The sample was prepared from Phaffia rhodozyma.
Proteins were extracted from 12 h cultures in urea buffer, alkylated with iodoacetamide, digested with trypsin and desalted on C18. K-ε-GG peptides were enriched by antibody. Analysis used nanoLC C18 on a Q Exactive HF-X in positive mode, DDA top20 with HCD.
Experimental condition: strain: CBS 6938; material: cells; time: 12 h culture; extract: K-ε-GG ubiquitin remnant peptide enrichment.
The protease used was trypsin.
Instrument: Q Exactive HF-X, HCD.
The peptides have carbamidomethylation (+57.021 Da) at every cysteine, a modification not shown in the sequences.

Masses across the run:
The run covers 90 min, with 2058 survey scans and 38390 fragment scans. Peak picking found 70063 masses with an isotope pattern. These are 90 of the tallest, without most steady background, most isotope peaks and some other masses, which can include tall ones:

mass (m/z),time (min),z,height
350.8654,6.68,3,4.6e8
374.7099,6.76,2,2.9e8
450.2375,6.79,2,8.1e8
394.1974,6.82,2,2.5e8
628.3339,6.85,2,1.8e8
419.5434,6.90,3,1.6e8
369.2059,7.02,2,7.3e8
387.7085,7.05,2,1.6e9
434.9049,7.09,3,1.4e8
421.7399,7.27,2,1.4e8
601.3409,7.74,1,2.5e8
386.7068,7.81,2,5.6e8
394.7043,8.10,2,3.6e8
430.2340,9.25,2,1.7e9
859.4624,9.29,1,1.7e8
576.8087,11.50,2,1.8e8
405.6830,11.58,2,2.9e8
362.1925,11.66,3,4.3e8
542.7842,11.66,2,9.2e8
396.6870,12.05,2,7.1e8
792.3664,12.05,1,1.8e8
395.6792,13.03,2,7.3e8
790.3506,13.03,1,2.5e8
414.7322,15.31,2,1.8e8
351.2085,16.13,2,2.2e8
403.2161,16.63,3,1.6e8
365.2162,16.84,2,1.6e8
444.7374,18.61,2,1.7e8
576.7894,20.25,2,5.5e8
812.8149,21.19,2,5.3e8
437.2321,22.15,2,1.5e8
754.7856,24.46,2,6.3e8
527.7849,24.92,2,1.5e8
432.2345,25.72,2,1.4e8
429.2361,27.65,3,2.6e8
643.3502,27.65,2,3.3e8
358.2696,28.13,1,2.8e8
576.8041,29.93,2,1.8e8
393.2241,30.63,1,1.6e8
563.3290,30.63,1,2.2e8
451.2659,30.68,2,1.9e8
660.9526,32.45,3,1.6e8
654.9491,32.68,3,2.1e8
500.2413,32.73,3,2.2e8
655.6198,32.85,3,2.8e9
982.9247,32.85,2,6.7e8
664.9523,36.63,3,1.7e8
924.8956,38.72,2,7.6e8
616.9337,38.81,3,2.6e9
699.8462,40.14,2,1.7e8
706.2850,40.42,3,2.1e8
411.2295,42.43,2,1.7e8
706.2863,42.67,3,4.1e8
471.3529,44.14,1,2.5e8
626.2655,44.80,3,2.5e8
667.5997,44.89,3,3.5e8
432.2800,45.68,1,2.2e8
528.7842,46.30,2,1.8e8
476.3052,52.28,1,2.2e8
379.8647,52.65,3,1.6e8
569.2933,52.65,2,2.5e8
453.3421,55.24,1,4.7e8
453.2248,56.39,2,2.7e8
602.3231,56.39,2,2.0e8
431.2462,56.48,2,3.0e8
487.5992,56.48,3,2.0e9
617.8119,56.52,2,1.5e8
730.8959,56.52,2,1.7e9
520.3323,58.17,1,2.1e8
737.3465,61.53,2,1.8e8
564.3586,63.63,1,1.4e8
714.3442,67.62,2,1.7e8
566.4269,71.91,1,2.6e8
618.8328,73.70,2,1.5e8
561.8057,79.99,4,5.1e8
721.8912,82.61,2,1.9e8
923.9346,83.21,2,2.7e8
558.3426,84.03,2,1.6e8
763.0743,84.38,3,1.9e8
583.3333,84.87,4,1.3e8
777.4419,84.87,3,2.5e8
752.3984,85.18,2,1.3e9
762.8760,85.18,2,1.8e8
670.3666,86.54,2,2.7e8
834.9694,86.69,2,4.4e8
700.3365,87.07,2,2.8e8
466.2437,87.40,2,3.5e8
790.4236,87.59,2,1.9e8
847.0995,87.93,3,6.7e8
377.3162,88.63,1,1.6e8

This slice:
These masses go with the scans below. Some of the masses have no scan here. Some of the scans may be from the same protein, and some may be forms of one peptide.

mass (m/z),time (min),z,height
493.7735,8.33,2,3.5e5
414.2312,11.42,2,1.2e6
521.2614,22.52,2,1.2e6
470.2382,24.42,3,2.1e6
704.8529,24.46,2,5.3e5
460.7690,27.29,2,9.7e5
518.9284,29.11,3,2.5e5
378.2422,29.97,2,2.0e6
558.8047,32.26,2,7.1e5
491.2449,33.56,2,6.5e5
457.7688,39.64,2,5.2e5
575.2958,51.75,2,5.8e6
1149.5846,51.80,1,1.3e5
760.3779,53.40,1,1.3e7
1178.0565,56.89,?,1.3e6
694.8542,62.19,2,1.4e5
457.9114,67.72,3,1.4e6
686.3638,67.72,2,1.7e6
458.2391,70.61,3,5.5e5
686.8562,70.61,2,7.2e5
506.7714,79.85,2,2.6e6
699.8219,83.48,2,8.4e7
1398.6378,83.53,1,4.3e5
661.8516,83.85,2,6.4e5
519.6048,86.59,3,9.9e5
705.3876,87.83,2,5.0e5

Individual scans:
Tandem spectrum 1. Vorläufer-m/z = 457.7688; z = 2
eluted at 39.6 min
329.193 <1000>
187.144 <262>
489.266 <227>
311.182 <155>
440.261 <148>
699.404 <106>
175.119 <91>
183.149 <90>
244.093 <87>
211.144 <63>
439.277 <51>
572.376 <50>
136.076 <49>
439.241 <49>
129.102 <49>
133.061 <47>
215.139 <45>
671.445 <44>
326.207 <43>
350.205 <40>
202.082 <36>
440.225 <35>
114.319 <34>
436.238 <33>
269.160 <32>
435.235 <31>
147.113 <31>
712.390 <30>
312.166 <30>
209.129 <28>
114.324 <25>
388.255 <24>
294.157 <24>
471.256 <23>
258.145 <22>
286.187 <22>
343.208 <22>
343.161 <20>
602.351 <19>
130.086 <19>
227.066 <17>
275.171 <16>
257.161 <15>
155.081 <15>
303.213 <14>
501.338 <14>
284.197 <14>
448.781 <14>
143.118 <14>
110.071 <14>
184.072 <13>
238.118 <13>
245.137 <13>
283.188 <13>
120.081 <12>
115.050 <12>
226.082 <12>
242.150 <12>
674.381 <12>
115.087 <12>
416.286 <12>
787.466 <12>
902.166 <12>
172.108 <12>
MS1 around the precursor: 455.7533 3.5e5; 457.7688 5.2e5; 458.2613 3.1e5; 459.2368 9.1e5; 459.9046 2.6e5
Best candidate: DQVALLQK
Confidence: highly likely, 90%
Matched peaks: 147.11 = y1+; 275.17 = y2+; 388.26 = y3+; 501.34 = y4+; 572.38 = y5+; 671.45 = y6+; 244.09 = b2+; 343.16 = b3+; 129.10 = y1-H2O+; 130.09 = y1-NH3+; 257.16 = y2-H2O+; 258.15 = y2-NH3+; 226.08 = b2-H2O+; 227.07 = b2-NH3+

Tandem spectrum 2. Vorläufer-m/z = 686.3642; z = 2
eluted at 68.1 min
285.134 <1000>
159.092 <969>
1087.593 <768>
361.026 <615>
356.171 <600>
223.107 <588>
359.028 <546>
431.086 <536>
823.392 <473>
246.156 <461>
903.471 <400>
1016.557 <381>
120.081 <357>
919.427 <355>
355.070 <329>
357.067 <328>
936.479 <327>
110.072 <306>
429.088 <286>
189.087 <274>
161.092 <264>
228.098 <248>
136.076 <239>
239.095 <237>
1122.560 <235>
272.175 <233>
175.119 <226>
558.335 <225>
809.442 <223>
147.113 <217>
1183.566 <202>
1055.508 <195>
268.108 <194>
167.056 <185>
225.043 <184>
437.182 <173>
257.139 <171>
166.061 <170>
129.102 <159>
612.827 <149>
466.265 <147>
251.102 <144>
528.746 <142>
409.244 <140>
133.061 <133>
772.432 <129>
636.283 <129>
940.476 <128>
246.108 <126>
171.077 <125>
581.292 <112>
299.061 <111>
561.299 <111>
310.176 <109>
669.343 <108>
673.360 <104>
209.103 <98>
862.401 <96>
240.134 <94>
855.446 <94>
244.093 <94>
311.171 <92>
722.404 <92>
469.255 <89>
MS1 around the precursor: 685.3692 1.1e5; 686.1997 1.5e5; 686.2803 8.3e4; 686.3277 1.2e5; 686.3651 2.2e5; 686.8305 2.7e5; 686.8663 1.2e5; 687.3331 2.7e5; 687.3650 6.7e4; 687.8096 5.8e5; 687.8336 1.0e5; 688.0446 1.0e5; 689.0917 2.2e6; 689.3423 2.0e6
Best candidate: FHAIMVDNGVLR
Confidence: almost certain, 99%
Matched peaks: 175.12 = y1+; 558.34 = y5+; 673.36 = y6+; 772.43 = y7+; 903.47 = y8+; 1016.56 = y9+; 1087.59 = y10+; 612.83 = y11++; 285.13 = b2+; 356.17 = b3+; 469.26 = b4+; 257.14 = a2+; 110.07 = Imm-H; 120.08 = Imm-F
Further peaks fit a co-eluting peptide: TSGADMSALEYVK (2+, m/z 686.33): 147.11 = y1+; 189.09 = b2+; 246.11 = b3+; 409.24 = y3+; 722.40 = y6+; 809.44 = y7+; 940.48 = y8+; 1055.51 = y9+; 1183.57 = y11+

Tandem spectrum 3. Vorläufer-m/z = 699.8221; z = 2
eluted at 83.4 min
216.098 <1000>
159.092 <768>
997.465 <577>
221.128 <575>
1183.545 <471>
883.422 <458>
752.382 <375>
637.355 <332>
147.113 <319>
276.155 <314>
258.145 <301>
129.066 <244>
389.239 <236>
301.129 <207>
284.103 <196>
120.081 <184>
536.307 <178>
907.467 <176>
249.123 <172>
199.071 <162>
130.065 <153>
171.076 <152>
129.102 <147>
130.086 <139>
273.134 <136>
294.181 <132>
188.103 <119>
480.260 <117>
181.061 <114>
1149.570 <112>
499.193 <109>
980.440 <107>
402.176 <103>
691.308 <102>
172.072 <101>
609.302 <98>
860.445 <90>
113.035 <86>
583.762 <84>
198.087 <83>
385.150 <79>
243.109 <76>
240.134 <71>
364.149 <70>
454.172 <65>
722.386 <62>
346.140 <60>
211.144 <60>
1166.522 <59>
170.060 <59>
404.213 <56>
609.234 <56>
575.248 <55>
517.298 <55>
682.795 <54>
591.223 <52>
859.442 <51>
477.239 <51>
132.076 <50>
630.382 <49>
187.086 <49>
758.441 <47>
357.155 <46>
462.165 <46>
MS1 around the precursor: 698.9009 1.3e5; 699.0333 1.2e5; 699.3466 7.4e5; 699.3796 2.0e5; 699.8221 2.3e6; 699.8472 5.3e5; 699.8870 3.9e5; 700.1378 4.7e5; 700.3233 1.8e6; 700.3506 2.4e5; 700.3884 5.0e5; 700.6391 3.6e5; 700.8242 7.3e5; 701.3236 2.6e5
Best candidate: TNWNMDTFIEK
Confidence: almost certain, 99%
Matched peaks: 147.11 = y1+; 276.16 = y2+; 389.24 = y3+; 536.31 = y4+; 637.36 = y5+; 752.38 = y6+; 883.42 = y7+; 997.47 = y8+; 1183.55 = y9+; 216.10 = b2+; 402.18 = b3+; 129.10 = y1-H2O+; 130.09 = y1-NH3+; 258.15 = y2-H2O+; 980.44 = y8-NH3+; 1166.52 = y9-NH3+; 583.76 = y9-NH3++; 198.09 = b2-H2O+; 199.07 = b2-NH3+; 385.15 = b3-NH3+; 499.19 = b4-NH3+; 188.10 = a2+; 691.31 = p-NH3++; 221.13 = int. TF-CO; 249.12 = int. TF; 273.13 = int. NW-CO; 301.13 = int. NW; 346.14 = int. DTF-H2O; 364.15 = int. DTF; 462.17 = int. NMDT; 120.08 = Imm-F; 159.09 = Imm-W

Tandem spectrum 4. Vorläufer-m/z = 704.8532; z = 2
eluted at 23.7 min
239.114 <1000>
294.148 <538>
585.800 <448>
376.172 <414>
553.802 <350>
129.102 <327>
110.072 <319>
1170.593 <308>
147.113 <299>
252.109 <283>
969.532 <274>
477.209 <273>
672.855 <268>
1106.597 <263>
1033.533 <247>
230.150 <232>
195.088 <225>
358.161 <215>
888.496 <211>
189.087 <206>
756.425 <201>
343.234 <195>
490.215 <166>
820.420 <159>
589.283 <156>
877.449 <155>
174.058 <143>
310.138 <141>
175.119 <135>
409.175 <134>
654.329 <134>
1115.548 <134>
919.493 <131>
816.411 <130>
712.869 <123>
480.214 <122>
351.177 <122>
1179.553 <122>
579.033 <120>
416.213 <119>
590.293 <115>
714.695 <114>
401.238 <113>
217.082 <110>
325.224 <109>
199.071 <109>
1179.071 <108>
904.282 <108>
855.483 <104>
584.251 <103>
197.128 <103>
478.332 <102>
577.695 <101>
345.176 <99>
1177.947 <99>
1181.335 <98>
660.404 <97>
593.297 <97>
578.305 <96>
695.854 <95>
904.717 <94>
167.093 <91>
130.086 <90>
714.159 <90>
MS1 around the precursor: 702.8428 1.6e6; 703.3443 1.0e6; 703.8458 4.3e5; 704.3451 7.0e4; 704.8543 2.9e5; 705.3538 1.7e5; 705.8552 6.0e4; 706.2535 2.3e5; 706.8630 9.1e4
Best candidate: THHNVGGLLADM(ox)K
Confidence: almost certain, 99%
Matched peaks: 147.11 = y1+; 294.15 = y2+; 409.18 = y3+; 480.21 = y4+; 593.30 = y5+; 820.42 = y8+; 919.49 = y9+; 1033.53 = y10+; 1170.59 = y11+; 585.80 = y11++; 654.33 = y12++; 239.11 = b2+; 376.17 = b3+; 490.22 = b4+; 589.28 = b5+; 816.41 = b8+; 1115.55 = b11+; 129.10 = y1-H2O+; 130.09 = y1-NH3+; 230.15 = y2-CH4SO+; 416.21 = y4-CH4SO+; 345.18 = y6-NH3++; 756.43 = y8-CH4SO+; 969.53 = y10-CH4SO+; 1106.60 = y11-CH4SO+; 553.80 = y11-CH4SO++; 358.16 = b3-H2O+; 672.86 = p-CH4SO++; 695.85 = p-H2O++; 252.11 = int. HN; 351.18 = int. HNV; 110.07 = Imm-H

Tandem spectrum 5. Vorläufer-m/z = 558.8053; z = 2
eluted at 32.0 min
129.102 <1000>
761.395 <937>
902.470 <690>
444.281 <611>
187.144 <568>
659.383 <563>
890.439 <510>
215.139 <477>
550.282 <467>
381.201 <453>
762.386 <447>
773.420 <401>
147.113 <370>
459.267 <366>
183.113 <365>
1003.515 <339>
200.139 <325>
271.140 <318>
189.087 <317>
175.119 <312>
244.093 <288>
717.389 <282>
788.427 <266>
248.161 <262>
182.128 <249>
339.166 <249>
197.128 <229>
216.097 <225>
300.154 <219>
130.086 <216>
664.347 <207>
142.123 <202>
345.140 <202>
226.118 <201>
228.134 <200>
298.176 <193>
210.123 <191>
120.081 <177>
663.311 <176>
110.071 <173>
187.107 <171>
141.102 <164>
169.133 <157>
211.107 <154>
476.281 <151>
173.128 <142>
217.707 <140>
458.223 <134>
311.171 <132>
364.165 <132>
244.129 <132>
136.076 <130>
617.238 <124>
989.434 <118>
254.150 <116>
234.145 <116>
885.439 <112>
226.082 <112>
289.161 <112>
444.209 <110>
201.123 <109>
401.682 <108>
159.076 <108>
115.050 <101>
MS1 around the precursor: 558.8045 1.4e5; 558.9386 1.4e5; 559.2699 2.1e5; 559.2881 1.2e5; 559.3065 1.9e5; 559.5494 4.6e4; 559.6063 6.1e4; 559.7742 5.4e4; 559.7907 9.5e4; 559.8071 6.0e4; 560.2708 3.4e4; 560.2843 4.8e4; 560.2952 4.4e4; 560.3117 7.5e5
Best candidate: ITNEVTGINR
Confidence: almost certain, 99%
Matched peaks: 175.12 = y1+; 289.16 = y2+; 459.27 = y4+; 659.38 = y6+; 788.43 = y7+; 902.47 = y8+; 1003.52 = y9+; 215.14 = b2+; 458.22 = b4+; 885.44 = y8-NH3+; 197.13 = b2-H2O+; 311.17 = b3-H2O+; 187.14 = a2+; 345.14 = int. TNE; 444.21 = int. TNEV

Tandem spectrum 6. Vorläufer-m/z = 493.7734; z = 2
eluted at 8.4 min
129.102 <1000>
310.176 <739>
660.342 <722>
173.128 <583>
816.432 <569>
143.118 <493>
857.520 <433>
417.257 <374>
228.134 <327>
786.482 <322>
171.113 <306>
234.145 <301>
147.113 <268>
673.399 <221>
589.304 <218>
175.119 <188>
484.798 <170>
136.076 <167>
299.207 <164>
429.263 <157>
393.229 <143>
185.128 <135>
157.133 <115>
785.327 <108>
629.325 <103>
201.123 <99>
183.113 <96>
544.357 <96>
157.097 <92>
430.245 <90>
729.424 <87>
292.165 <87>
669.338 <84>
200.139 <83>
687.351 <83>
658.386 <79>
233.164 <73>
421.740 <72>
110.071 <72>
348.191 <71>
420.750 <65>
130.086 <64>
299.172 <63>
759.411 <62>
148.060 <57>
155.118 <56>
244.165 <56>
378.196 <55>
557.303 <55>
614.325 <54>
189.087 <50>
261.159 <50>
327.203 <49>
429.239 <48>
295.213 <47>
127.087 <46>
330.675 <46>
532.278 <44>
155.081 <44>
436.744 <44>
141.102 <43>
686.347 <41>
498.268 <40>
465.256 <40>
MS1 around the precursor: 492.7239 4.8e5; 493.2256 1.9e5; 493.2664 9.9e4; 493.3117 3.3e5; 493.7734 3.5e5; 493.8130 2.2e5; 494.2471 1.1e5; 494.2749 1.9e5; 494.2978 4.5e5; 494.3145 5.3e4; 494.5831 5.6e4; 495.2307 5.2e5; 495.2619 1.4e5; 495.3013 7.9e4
Best candidate: AVGVAGDK(gg)R
Confidence: almost certain, 99%
Matched peaks: 175.12 = y1+; 417.26 = y2+; 532.28 = y3+; 589.30 = y4+; 660.34 = y5+; 330.68 = y5++; 759.41 = y6+; 816.43 = y7+; 171.11 = b2+; 228.13 = b3+; 327.20 = b4+; 143.12 = a2+; 200.14 = a3+; 299.21 = a4+
Further peaks fit a co-eluting peptide: KAIEQLRK (2+, m/z 493.31): 147.11 = y1+; 544.36 = y4+; 673.40 = y5+; 786.48 = y6+; 857.52 = y7+

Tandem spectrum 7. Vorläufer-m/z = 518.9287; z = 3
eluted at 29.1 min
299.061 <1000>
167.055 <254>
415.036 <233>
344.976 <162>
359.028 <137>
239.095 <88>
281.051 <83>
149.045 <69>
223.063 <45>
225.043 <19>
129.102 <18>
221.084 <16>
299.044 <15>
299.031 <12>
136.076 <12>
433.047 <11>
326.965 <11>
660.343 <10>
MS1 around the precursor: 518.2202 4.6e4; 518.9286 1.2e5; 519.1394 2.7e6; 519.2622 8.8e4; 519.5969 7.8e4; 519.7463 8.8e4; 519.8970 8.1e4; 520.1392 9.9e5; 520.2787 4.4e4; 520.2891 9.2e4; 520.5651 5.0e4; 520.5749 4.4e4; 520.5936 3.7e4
Best candidate: GGEAK(gg)QVHEMLNK
Confidence: about even, 40%
Next best: GGEAKQVHEMLNK(gg) - less likely, 20%
The doubt is over which residue is modified.
Matched peaks under the best match: 129.10 = y1-H2O+

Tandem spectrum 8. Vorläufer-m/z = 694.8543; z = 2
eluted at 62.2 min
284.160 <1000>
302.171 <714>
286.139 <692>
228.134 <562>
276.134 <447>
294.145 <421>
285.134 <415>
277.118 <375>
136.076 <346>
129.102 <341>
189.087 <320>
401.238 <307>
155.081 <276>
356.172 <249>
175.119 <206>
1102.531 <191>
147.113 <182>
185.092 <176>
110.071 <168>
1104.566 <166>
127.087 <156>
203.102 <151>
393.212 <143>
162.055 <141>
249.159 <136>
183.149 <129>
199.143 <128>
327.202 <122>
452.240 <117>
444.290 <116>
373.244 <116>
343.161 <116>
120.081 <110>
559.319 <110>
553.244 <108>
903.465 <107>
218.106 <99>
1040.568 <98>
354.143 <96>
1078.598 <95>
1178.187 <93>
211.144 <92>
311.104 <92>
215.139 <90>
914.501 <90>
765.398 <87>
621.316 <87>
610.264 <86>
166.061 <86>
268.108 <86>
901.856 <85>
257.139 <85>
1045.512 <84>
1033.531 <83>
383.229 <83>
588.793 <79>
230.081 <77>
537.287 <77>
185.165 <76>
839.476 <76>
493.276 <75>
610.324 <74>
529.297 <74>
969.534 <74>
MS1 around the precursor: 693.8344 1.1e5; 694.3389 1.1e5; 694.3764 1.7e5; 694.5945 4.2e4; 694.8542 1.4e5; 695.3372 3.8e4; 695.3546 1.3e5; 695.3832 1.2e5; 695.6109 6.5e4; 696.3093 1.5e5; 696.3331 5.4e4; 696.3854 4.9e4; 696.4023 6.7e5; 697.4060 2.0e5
Against scan 2, this peptide measures about 16.98 Da heavier. Shared peaks include scan 2's b2+, b3+ and y1+. Moved by the same mass, divided by the ion's charge: scan 2's y9+ to 1033.53, y10+ to 1104.57, y11++ to 621.32.
Best candidate: FHAIM(ox)VDN(deam)GVLR
Confidence: almost certain, 98%
Matched peaks: 175.12 = y1+; 444.29 = y4+; 559.32 = y5+; 1033.53 = y9+; 1104.57 = y10+; 621.32 = y11++; 285.13 = b2+; 356.17 = b3+; 969.53 = y9-CH4SO+; 1040.57 = y10-CH4SO+; 257.14 = a2+; 110.07 = Imm-H; 120.08 = Imm-F

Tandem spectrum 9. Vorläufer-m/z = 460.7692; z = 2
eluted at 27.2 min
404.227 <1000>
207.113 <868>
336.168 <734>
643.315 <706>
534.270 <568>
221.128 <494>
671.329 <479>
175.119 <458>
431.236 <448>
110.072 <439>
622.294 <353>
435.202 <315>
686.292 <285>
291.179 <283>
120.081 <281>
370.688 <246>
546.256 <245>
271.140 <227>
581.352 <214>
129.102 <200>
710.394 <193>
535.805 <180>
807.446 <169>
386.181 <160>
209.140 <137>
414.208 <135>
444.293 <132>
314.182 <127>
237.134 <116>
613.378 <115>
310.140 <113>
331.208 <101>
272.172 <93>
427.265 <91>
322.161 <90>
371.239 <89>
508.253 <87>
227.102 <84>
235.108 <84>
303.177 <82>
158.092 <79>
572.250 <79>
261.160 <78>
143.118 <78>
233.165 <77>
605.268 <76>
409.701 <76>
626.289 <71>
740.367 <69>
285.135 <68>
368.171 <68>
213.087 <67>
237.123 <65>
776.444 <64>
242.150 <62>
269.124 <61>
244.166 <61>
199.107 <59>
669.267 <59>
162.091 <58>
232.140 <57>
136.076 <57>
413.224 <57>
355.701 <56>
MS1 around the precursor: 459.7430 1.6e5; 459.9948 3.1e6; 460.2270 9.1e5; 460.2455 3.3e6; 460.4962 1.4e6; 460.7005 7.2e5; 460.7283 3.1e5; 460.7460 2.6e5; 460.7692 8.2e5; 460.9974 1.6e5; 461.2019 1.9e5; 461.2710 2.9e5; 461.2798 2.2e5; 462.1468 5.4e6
Best candidate: IPEHLVGR
Confidence: almost certain, 99%
Matched peaks: 175.12 = y1+; 232.14 = y2+; 331.21 = y3+; 444.29 = y4+; 581.35 = y5+; 291.18 = y5++; 710.39 = y6+; 355.70 = y6++; 807.45 = y7+; 404.23 = y7++; 158.09 = y1-NH3+; 314.18 = y3-NH3+; 427.27 = y4-NH3+; 110.07 = Imm-H

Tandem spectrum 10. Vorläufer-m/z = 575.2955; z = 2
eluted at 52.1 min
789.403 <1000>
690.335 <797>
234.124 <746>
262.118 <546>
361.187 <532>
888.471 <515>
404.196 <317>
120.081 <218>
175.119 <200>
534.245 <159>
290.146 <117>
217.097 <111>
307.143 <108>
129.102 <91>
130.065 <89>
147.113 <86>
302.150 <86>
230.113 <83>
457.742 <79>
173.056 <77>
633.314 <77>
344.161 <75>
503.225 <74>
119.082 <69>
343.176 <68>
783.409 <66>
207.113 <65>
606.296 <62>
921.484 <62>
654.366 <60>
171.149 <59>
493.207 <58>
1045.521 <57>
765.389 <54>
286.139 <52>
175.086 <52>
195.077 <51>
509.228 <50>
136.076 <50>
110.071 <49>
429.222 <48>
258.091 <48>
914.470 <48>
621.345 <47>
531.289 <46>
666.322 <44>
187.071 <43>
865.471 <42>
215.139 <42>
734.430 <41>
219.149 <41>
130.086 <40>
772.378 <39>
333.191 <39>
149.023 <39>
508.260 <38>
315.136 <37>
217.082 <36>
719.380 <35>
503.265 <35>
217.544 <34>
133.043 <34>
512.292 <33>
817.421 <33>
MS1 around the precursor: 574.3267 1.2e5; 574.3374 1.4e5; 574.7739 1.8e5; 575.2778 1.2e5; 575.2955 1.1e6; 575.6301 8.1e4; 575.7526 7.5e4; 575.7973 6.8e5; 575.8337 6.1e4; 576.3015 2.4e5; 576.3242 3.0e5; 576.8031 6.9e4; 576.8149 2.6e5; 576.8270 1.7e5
Best candidate: NFVVGVCQAR
Confidence: almost certain, 99%
Matched peaks: 175.12 = y1+; 534.25 = y4+; 633.31 = y5+; 690.34 = y6+; 789.40 = y7+; 888.47 = y8+; 262.12 = b2+; 361.19 = b3+; 772.38 = y7-NH3+; 343.18 = b3-H2O+; 344.16 = b3-NH3+; 234.12 = a2+; 333.19 = a3+; 120.08 = Imm-F; 133.04 = Imm-C(cam)

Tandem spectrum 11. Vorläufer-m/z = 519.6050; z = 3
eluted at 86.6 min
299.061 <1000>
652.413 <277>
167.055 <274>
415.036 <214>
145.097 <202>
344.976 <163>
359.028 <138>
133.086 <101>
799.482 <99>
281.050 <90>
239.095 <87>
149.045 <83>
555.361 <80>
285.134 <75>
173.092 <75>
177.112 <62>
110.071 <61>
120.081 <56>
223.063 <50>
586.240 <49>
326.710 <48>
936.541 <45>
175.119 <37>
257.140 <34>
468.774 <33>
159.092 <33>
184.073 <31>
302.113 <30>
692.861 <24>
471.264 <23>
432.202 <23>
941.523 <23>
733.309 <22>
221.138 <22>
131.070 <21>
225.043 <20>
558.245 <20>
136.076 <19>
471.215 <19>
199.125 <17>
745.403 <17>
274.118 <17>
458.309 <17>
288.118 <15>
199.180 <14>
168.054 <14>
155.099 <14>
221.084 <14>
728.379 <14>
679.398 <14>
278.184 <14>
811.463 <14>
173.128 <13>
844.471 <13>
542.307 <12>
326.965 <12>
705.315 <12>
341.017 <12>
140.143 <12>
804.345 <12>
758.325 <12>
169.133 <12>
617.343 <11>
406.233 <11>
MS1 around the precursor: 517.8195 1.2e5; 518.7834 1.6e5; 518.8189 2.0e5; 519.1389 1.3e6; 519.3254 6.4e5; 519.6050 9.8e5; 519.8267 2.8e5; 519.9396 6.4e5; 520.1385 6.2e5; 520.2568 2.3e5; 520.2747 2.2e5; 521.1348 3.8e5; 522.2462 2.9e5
Best candidate: TADWFHFPPAVLR
Confidence: almost certain, 99%
Matched peaks: 175.12 = y1+; 458.31 = y4+; 555.36 = y5+; 278.18 = y5++; 652.41 = y6+; 326.71 = y6++; 799.48 = y7+; 936.54 = y8+; 468.77 = y8++; 542.31 = y9++; 692.86 = y11++; 728.38 = y12++; 173.09 = b2+; 288.12 = b3+; 758.33 = b6+; 145.10 = a2+; 432.20 = int. FHF; 471.22 = int. WFH; 586.24 = int. DWFH; 110.07 = Imm-H; 120.08 = Imm-F; 159.09 = Imm-W

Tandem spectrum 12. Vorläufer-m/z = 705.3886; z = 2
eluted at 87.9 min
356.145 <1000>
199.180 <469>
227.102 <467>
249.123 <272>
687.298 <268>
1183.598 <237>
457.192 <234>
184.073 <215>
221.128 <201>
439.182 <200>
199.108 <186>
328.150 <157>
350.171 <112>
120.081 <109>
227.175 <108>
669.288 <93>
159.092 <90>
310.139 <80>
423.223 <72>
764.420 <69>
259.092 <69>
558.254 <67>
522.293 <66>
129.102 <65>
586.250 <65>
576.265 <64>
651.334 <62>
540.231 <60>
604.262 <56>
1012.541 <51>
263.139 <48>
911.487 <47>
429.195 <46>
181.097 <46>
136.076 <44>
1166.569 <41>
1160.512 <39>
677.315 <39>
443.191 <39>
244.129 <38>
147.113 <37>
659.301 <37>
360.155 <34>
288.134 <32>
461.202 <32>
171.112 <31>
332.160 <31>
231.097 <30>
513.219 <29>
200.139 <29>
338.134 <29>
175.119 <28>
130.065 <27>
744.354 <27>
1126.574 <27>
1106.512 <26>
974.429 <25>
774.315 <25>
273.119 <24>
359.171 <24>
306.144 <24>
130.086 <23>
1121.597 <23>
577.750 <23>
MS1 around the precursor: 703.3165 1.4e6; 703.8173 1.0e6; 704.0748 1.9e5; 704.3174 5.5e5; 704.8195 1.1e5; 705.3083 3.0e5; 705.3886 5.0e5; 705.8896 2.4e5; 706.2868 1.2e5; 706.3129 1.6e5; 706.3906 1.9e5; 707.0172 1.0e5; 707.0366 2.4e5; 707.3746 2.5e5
Best candidate: IIGNTFIEVFEK
Confidence: almost certain, 99%
Matched peaks: 147.11 = y1+; 423.22 = y3+; 522.29 = y4+; 651.33 = y5+; 764.42 = y6+; 911.49 = y7+; 1012.54 = y8+; 1126.57 = y9+; 1183.60 = y10+; 227.18 = b2+; 129.10 = y1-H2O+; 130.09 = y1-NH3+; 1166.57 = y10-NH3+; 199.18 = a2+; 273.12 = int. GNT; 120.08 = Imm-F

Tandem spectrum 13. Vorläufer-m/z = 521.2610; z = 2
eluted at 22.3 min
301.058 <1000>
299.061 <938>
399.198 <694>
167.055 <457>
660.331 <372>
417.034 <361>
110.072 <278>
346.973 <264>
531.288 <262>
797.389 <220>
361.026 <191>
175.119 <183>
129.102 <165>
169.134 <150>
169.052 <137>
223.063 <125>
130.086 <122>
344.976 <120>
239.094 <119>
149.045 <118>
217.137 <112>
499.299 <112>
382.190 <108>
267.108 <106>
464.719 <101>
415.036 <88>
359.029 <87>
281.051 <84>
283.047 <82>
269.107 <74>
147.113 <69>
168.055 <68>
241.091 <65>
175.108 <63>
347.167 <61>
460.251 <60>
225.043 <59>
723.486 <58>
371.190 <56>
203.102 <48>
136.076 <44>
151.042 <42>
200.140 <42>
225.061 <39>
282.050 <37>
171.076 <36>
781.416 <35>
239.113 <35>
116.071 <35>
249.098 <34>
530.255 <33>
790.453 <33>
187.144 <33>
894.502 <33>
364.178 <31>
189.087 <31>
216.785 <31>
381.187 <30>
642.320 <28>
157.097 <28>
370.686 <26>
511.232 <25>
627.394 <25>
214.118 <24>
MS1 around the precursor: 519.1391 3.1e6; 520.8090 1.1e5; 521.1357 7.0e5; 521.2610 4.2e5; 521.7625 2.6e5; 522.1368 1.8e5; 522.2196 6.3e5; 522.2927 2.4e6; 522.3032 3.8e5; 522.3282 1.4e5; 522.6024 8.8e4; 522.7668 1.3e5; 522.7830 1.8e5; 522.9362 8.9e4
Best candidate: LMHEAIGDR
Confidence: almost certain, 99%
Matched peaks: 175.12 = y1+; 347.17 = y3+; 460.25 = y4+; 531.29 = y5+; 660.33 = y6+; 797.39 = y7+; 399.20 = y7++; 464.72 = y8++; 382.19 = b3+; 511.23 = b4+; 642.32 = y6-H2O+; 364.18 = b3-H2O+; 217.14 = a2+; 371.19 = int. EAIG; 110.07 = Imm-H

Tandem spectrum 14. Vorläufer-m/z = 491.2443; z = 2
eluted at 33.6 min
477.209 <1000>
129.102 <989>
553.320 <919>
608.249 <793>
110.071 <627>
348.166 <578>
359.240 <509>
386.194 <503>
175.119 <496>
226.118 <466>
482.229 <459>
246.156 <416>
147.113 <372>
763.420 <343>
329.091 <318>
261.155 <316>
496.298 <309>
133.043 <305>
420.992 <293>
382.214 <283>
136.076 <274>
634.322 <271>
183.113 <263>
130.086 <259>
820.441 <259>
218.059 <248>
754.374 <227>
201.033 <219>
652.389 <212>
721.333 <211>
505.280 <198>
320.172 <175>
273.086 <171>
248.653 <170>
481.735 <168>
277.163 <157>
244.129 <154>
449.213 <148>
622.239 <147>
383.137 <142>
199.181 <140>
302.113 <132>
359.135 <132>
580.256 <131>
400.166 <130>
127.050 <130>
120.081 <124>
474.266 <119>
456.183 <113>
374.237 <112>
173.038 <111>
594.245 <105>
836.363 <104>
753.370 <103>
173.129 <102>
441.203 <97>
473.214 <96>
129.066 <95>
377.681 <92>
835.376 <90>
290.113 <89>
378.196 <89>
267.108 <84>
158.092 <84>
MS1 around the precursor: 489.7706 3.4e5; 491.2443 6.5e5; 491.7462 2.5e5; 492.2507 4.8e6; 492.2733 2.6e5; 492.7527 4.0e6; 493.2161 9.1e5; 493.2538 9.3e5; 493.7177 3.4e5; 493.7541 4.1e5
Best candidate: (pyro)-QVHEMLNK
Confidence: almost certain, 99%
Matched peaks: 147.11 = y1+; 261.16 = y2+; 374.24 = y3+; 505.28 = y4+; 634.32 = y5+; 386.19 = y6++; 348.17 = b3+; 477.21 = b4+; 608.25 = b5+; 721.33 = b6+; 835.38 = b7+; 129.10 = y1-H2O+; 130.09 = y1-NH3+; 244.13 = y2-NH3+; 753.37 = y6-H2O+; 377.68 = y6-NH3++; 183.11 = a2+; 320.17 = a3+; 449.21 = a4+; 580.26 = a5+; 110.07 = Imm-H

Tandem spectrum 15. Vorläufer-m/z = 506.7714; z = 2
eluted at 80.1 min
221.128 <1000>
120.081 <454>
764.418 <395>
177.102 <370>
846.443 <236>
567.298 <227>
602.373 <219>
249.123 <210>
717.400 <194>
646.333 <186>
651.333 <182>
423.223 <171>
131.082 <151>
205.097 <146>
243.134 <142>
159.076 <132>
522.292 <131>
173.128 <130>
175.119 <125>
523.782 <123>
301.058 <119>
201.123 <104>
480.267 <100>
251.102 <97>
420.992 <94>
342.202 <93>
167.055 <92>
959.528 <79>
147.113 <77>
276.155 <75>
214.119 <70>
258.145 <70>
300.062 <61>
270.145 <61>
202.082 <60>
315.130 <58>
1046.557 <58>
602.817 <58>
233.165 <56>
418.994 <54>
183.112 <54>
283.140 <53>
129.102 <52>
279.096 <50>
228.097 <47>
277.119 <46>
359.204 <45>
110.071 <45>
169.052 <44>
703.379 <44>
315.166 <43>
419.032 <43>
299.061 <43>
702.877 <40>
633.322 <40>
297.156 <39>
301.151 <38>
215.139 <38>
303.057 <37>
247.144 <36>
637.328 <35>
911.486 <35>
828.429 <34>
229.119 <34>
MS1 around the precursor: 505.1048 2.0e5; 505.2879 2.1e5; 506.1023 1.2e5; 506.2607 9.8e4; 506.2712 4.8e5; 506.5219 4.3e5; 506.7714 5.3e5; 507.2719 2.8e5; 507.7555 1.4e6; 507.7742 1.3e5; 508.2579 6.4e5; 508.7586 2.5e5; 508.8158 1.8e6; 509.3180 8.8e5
Compared with scan 12, this peptide measures about 397.23 Da lighter. Recurring here: that scan's y1+, y3+, y4+, y5+, y6+ and y7+.
Best candidate: TFIEVFEK
Confidence: almost certain, 99%
Matched peaks: 147.11 = y1+; 276.16 = y2+; 423.22 = y3+; 522.29 = y4+; 651.33 = y5+; 764.42 = y6+; 911.49 = y7+; 249.12 = b2+; 129.10 = y1-H2O+; 258.15 = y2-H2O+; 633.32 = y5-H2O+; 221.13 = a2+; 342.20 = int. IEV; 120.08 = Imm-F

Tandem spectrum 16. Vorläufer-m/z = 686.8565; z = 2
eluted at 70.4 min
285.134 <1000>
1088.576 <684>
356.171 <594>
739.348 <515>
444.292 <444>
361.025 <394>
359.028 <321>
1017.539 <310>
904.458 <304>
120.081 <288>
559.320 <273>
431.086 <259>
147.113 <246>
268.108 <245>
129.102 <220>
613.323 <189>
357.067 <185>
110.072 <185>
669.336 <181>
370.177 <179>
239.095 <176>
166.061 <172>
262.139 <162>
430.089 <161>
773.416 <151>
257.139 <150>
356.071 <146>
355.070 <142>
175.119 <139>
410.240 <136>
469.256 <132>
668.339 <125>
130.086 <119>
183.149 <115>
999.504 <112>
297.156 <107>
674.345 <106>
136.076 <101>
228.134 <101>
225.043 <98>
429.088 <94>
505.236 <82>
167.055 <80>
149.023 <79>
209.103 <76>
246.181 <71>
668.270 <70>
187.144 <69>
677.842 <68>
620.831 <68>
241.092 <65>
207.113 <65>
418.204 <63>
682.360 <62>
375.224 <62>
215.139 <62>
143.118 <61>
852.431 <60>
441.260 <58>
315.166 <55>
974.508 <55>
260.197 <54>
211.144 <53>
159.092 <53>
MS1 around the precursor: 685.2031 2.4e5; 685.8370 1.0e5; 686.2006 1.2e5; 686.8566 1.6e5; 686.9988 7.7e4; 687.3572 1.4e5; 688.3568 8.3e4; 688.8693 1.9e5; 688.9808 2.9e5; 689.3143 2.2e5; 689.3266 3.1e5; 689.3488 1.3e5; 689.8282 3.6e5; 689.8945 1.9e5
Compared with scan 2, this peptide measures about 0.98 Da heavier. Shared peaks include scan 2's b2+, b3+, b4+ and y1+. Moved by the same mass: that scan's y5+ to 559.32, y6+ to 674.35, y7+ to 773.42, y8+ to 904.46, y9+ to 1017.54.
Best candidate: FHAIMVDN(deam)GVLR
Confidence: almost certain, 99%
Matched peaks: 175.12 = y1+; 444.29 = y4+; 559.32 = y5+; 674.35 = y6+; 773.42 = y7+; 904.46 = y8+; 1017.54 = y9+; 1088.58 = y10+; 613.32 = y11++; 285.13 = b2+; 356.17 = b3+; 469.26 = b4+; 257.14 = a2+; 441.26 = a4+; 209.10 = int. HA; 110.07 = Imm-H; 120.08 = Imm-F

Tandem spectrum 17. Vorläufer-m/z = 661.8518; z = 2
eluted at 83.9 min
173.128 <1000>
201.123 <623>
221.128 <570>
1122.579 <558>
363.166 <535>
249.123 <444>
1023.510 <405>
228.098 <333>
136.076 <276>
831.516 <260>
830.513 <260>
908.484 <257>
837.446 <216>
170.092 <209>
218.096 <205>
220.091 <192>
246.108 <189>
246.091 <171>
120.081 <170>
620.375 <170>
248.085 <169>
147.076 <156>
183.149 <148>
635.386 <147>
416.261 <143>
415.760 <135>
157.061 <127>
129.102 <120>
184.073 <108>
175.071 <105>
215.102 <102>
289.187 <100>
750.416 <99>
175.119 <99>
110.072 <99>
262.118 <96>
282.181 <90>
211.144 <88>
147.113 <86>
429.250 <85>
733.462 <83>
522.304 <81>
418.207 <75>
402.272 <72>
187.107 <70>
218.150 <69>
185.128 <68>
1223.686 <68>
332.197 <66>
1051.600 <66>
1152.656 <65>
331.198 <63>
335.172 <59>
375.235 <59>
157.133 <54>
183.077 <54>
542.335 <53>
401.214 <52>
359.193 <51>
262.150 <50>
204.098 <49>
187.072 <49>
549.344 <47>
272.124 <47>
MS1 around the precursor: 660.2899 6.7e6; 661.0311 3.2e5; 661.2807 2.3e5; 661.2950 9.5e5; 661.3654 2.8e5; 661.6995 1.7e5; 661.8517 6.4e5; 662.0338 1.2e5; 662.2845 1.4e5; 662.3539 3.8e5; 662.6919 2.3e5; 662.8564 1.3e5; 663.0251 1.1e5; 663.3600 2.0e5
Best candidate: TVVDASDLFLSR
Confidence: almost certain, 99%
Matched peaks: 175.12 = y1+; 262.15 = y2+; 375.24 = y3+; 522.30 = y4+; 635.39 = y5+; 750.42 = y6+; 837.45 = y7+; 908.48 = y8+; 1023.51 = y9+; 1122.58 = y10+; 201.12 = b2+; 282.18 = b3-H2O+; 173.13 = a2+; 120.08 = Imm-F

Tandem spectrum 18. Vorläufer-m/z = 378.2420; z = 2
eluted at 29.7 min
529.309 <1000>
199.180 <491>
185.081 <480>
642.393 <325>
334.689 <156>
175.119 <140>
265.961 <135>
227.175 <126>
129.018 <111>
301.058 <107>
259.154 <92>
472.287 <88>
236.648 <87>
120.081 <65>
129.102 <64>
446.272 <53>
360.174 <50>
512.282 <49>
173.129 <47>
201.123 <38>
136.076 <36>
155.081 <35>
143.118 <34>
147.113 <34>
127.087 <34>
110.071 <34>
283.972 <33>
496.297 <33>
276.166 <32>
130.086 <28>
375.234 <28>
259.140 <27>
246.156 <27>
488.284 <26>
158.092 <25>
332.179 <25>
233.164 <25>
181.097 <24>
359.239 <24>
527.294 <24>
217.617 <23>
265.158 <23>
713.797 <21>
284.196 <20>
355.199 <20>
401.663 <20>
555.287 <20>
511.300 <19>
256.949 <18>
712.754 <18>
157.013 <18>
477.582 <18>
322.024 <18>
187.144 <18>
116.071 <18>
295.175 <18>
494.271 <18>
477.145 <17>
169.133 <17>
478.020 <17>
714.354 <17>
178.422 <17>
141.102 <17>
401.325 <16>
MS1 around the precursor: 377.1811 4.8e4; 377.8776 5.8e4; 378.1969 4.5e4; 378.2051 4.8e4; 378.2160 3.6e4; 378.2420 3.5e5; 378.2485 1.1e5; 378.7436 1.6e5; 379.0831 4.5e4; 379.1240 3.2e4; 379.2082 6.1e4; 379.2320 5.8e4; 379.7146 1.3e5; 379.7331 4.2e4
Best candidate: ILGPVTR
Confidence: almost certain, 99%
Matched peaks: 175.12 = y1+; 276.17 = y2+; 375.23 = y3+; 472.29 = y4+; 236.65 = y4++; 529.31 = y5+; 265.16 = y5++; 642.39 = y6+; 227.18 = b2+; 284.20 = b3+; 158.09 = y1-NH3+; 259.14 = y2-NH3+; 511.30 = y5-H2O+; 512.28 = y5-NH3+; 199.18 = a2+; 127.09 = int. GP-CO; 155.08 = int. GP; 173.13 = int. VT-CO; 201.12 = int. VT; 355.20 = int. GPVT

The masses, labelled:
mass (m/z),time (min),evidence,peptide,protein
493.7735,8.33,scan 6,AVGVAGDK(gg)R,GMP synthase [glutamine-hydrolyzing] (A0A0F7SW37)
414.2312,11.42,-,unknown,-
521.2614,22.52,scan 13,LMHEAIGDR,GMP synthase [glutamine-hydrolyzing] (A0A0F7SW37)
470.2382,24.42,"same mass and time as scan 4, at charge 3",THHNVGGLLADM(ox)K,GMP synthase [glutamine-hydrolyzing] (A0A0F7SW37)
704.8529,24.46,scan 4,THHNVGGLLADM(ox)K,GMP synthase [glutamine-hydrolyzing] (A0A0F7SW37)
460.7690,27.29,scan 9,IPEHLVGR,GMP synthase [glutamine-hydrolyzing] (A0A0F7SW37)
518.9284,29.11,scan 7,GGEAK(gg)QVHEMLNK (only a guess),"GMP synthase [glutamine-hydrolyzing] (A0A0F7SW37), if the peptide is right"
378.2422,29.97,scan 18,ILGPVTR,GMP synthase [glutamine-hydrolyzing] (A0A0F7SW37)
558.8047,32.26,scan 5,ITNEVTGINR,GMP synthase [glutamine-hydrolyzing] (A0A0F7SW37)
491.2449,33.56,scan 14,(pyro)-QVHEMLNK,GMP synthase [glutamine-hydrolyzing] (A0A0F7SW37)
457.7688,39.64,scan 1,DQVALLQK,GMP synthase [glutamine-hydrolyzing] (A0A0F7SW37)
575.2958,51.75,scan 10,NFVVGVCQAR,GMP synthase [glutamine-hydrolyzing] (A0A0F7SW37)
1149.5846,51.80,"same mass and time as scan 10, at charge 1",NFVVGVCQAR,GMP synthase [glutamine-hydrolyzing] (A0A0F7SW37)
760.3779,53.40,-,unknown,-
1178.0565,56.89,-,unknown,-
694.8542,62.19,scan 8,FHAIM(ox)VDN(deam)GVLR,GMP synthase [glutamine-hydrolyzing] (A0A0F7SW37)
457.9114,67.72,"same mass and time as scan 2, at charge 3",FHAIMVDNGVLR,GMP synthase [glutamine-hydrolyzing] (A0A0F7SW37)
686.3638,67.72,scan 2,FHAIMVDNGVLR,GMP synthase [glutamine-hydrolyzing] (A0A0F7SW37)
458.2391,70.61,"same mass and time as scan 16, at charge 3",FHAIMVDN(deam)GVLR,GMP synthase [glutamine-hydrolyzing] (A0A0F7SW37)
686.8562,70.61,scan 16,FHAIMVDN(deam)GVLR,GMP synthase [glutamine-hydrolyzing] (A0A0F7SW37)
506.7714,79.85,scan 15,TFIEVFEK,GMP synthase [glutamine-hydrolyzing] (A0A0F7SW37)
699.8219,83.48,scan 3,TNWNMDTFIEK,GMP synthase [glutamine-hydrolyzing] (A0A0F7SW37)
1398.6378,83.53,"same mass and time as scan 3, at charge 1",TNWNMDTFIEK,GMP synthase [glutamine-hydrolyzing] (A0A0F7SW37)
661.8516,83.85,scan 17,TVVDASDLFLSR,GMP synthase [glutamine-hydrolyzing] (A0A0F7SW37)
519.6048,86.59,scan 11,TADWFHFPPAVLR,GMP synthase [glutamine-hydrolyzing] (A0A0F7SW37)
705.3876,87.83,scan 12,IIGNTFIEVFEK,GMP synthase [glutamine-hydrolyzing] (A0A0F7SW37)

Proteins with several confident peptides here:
- Scans 1, 2, 3, 4, 5, 6, 8, 9, 10, 11, 12, 13, 14, 15, 16, 17 and 18: 15 peptides of GMP synthase [glutamine-hydrolyzing] (A0A0F7SW37, Phaffia rhodozyma). These scans cover residues 201-221, 252-272, 278-285, 292-303, 316-327, 375-387, 411-418, 430-444, 474-482, 500-512 and 518-527 of its 543 residues. Scan 7 may belong here too.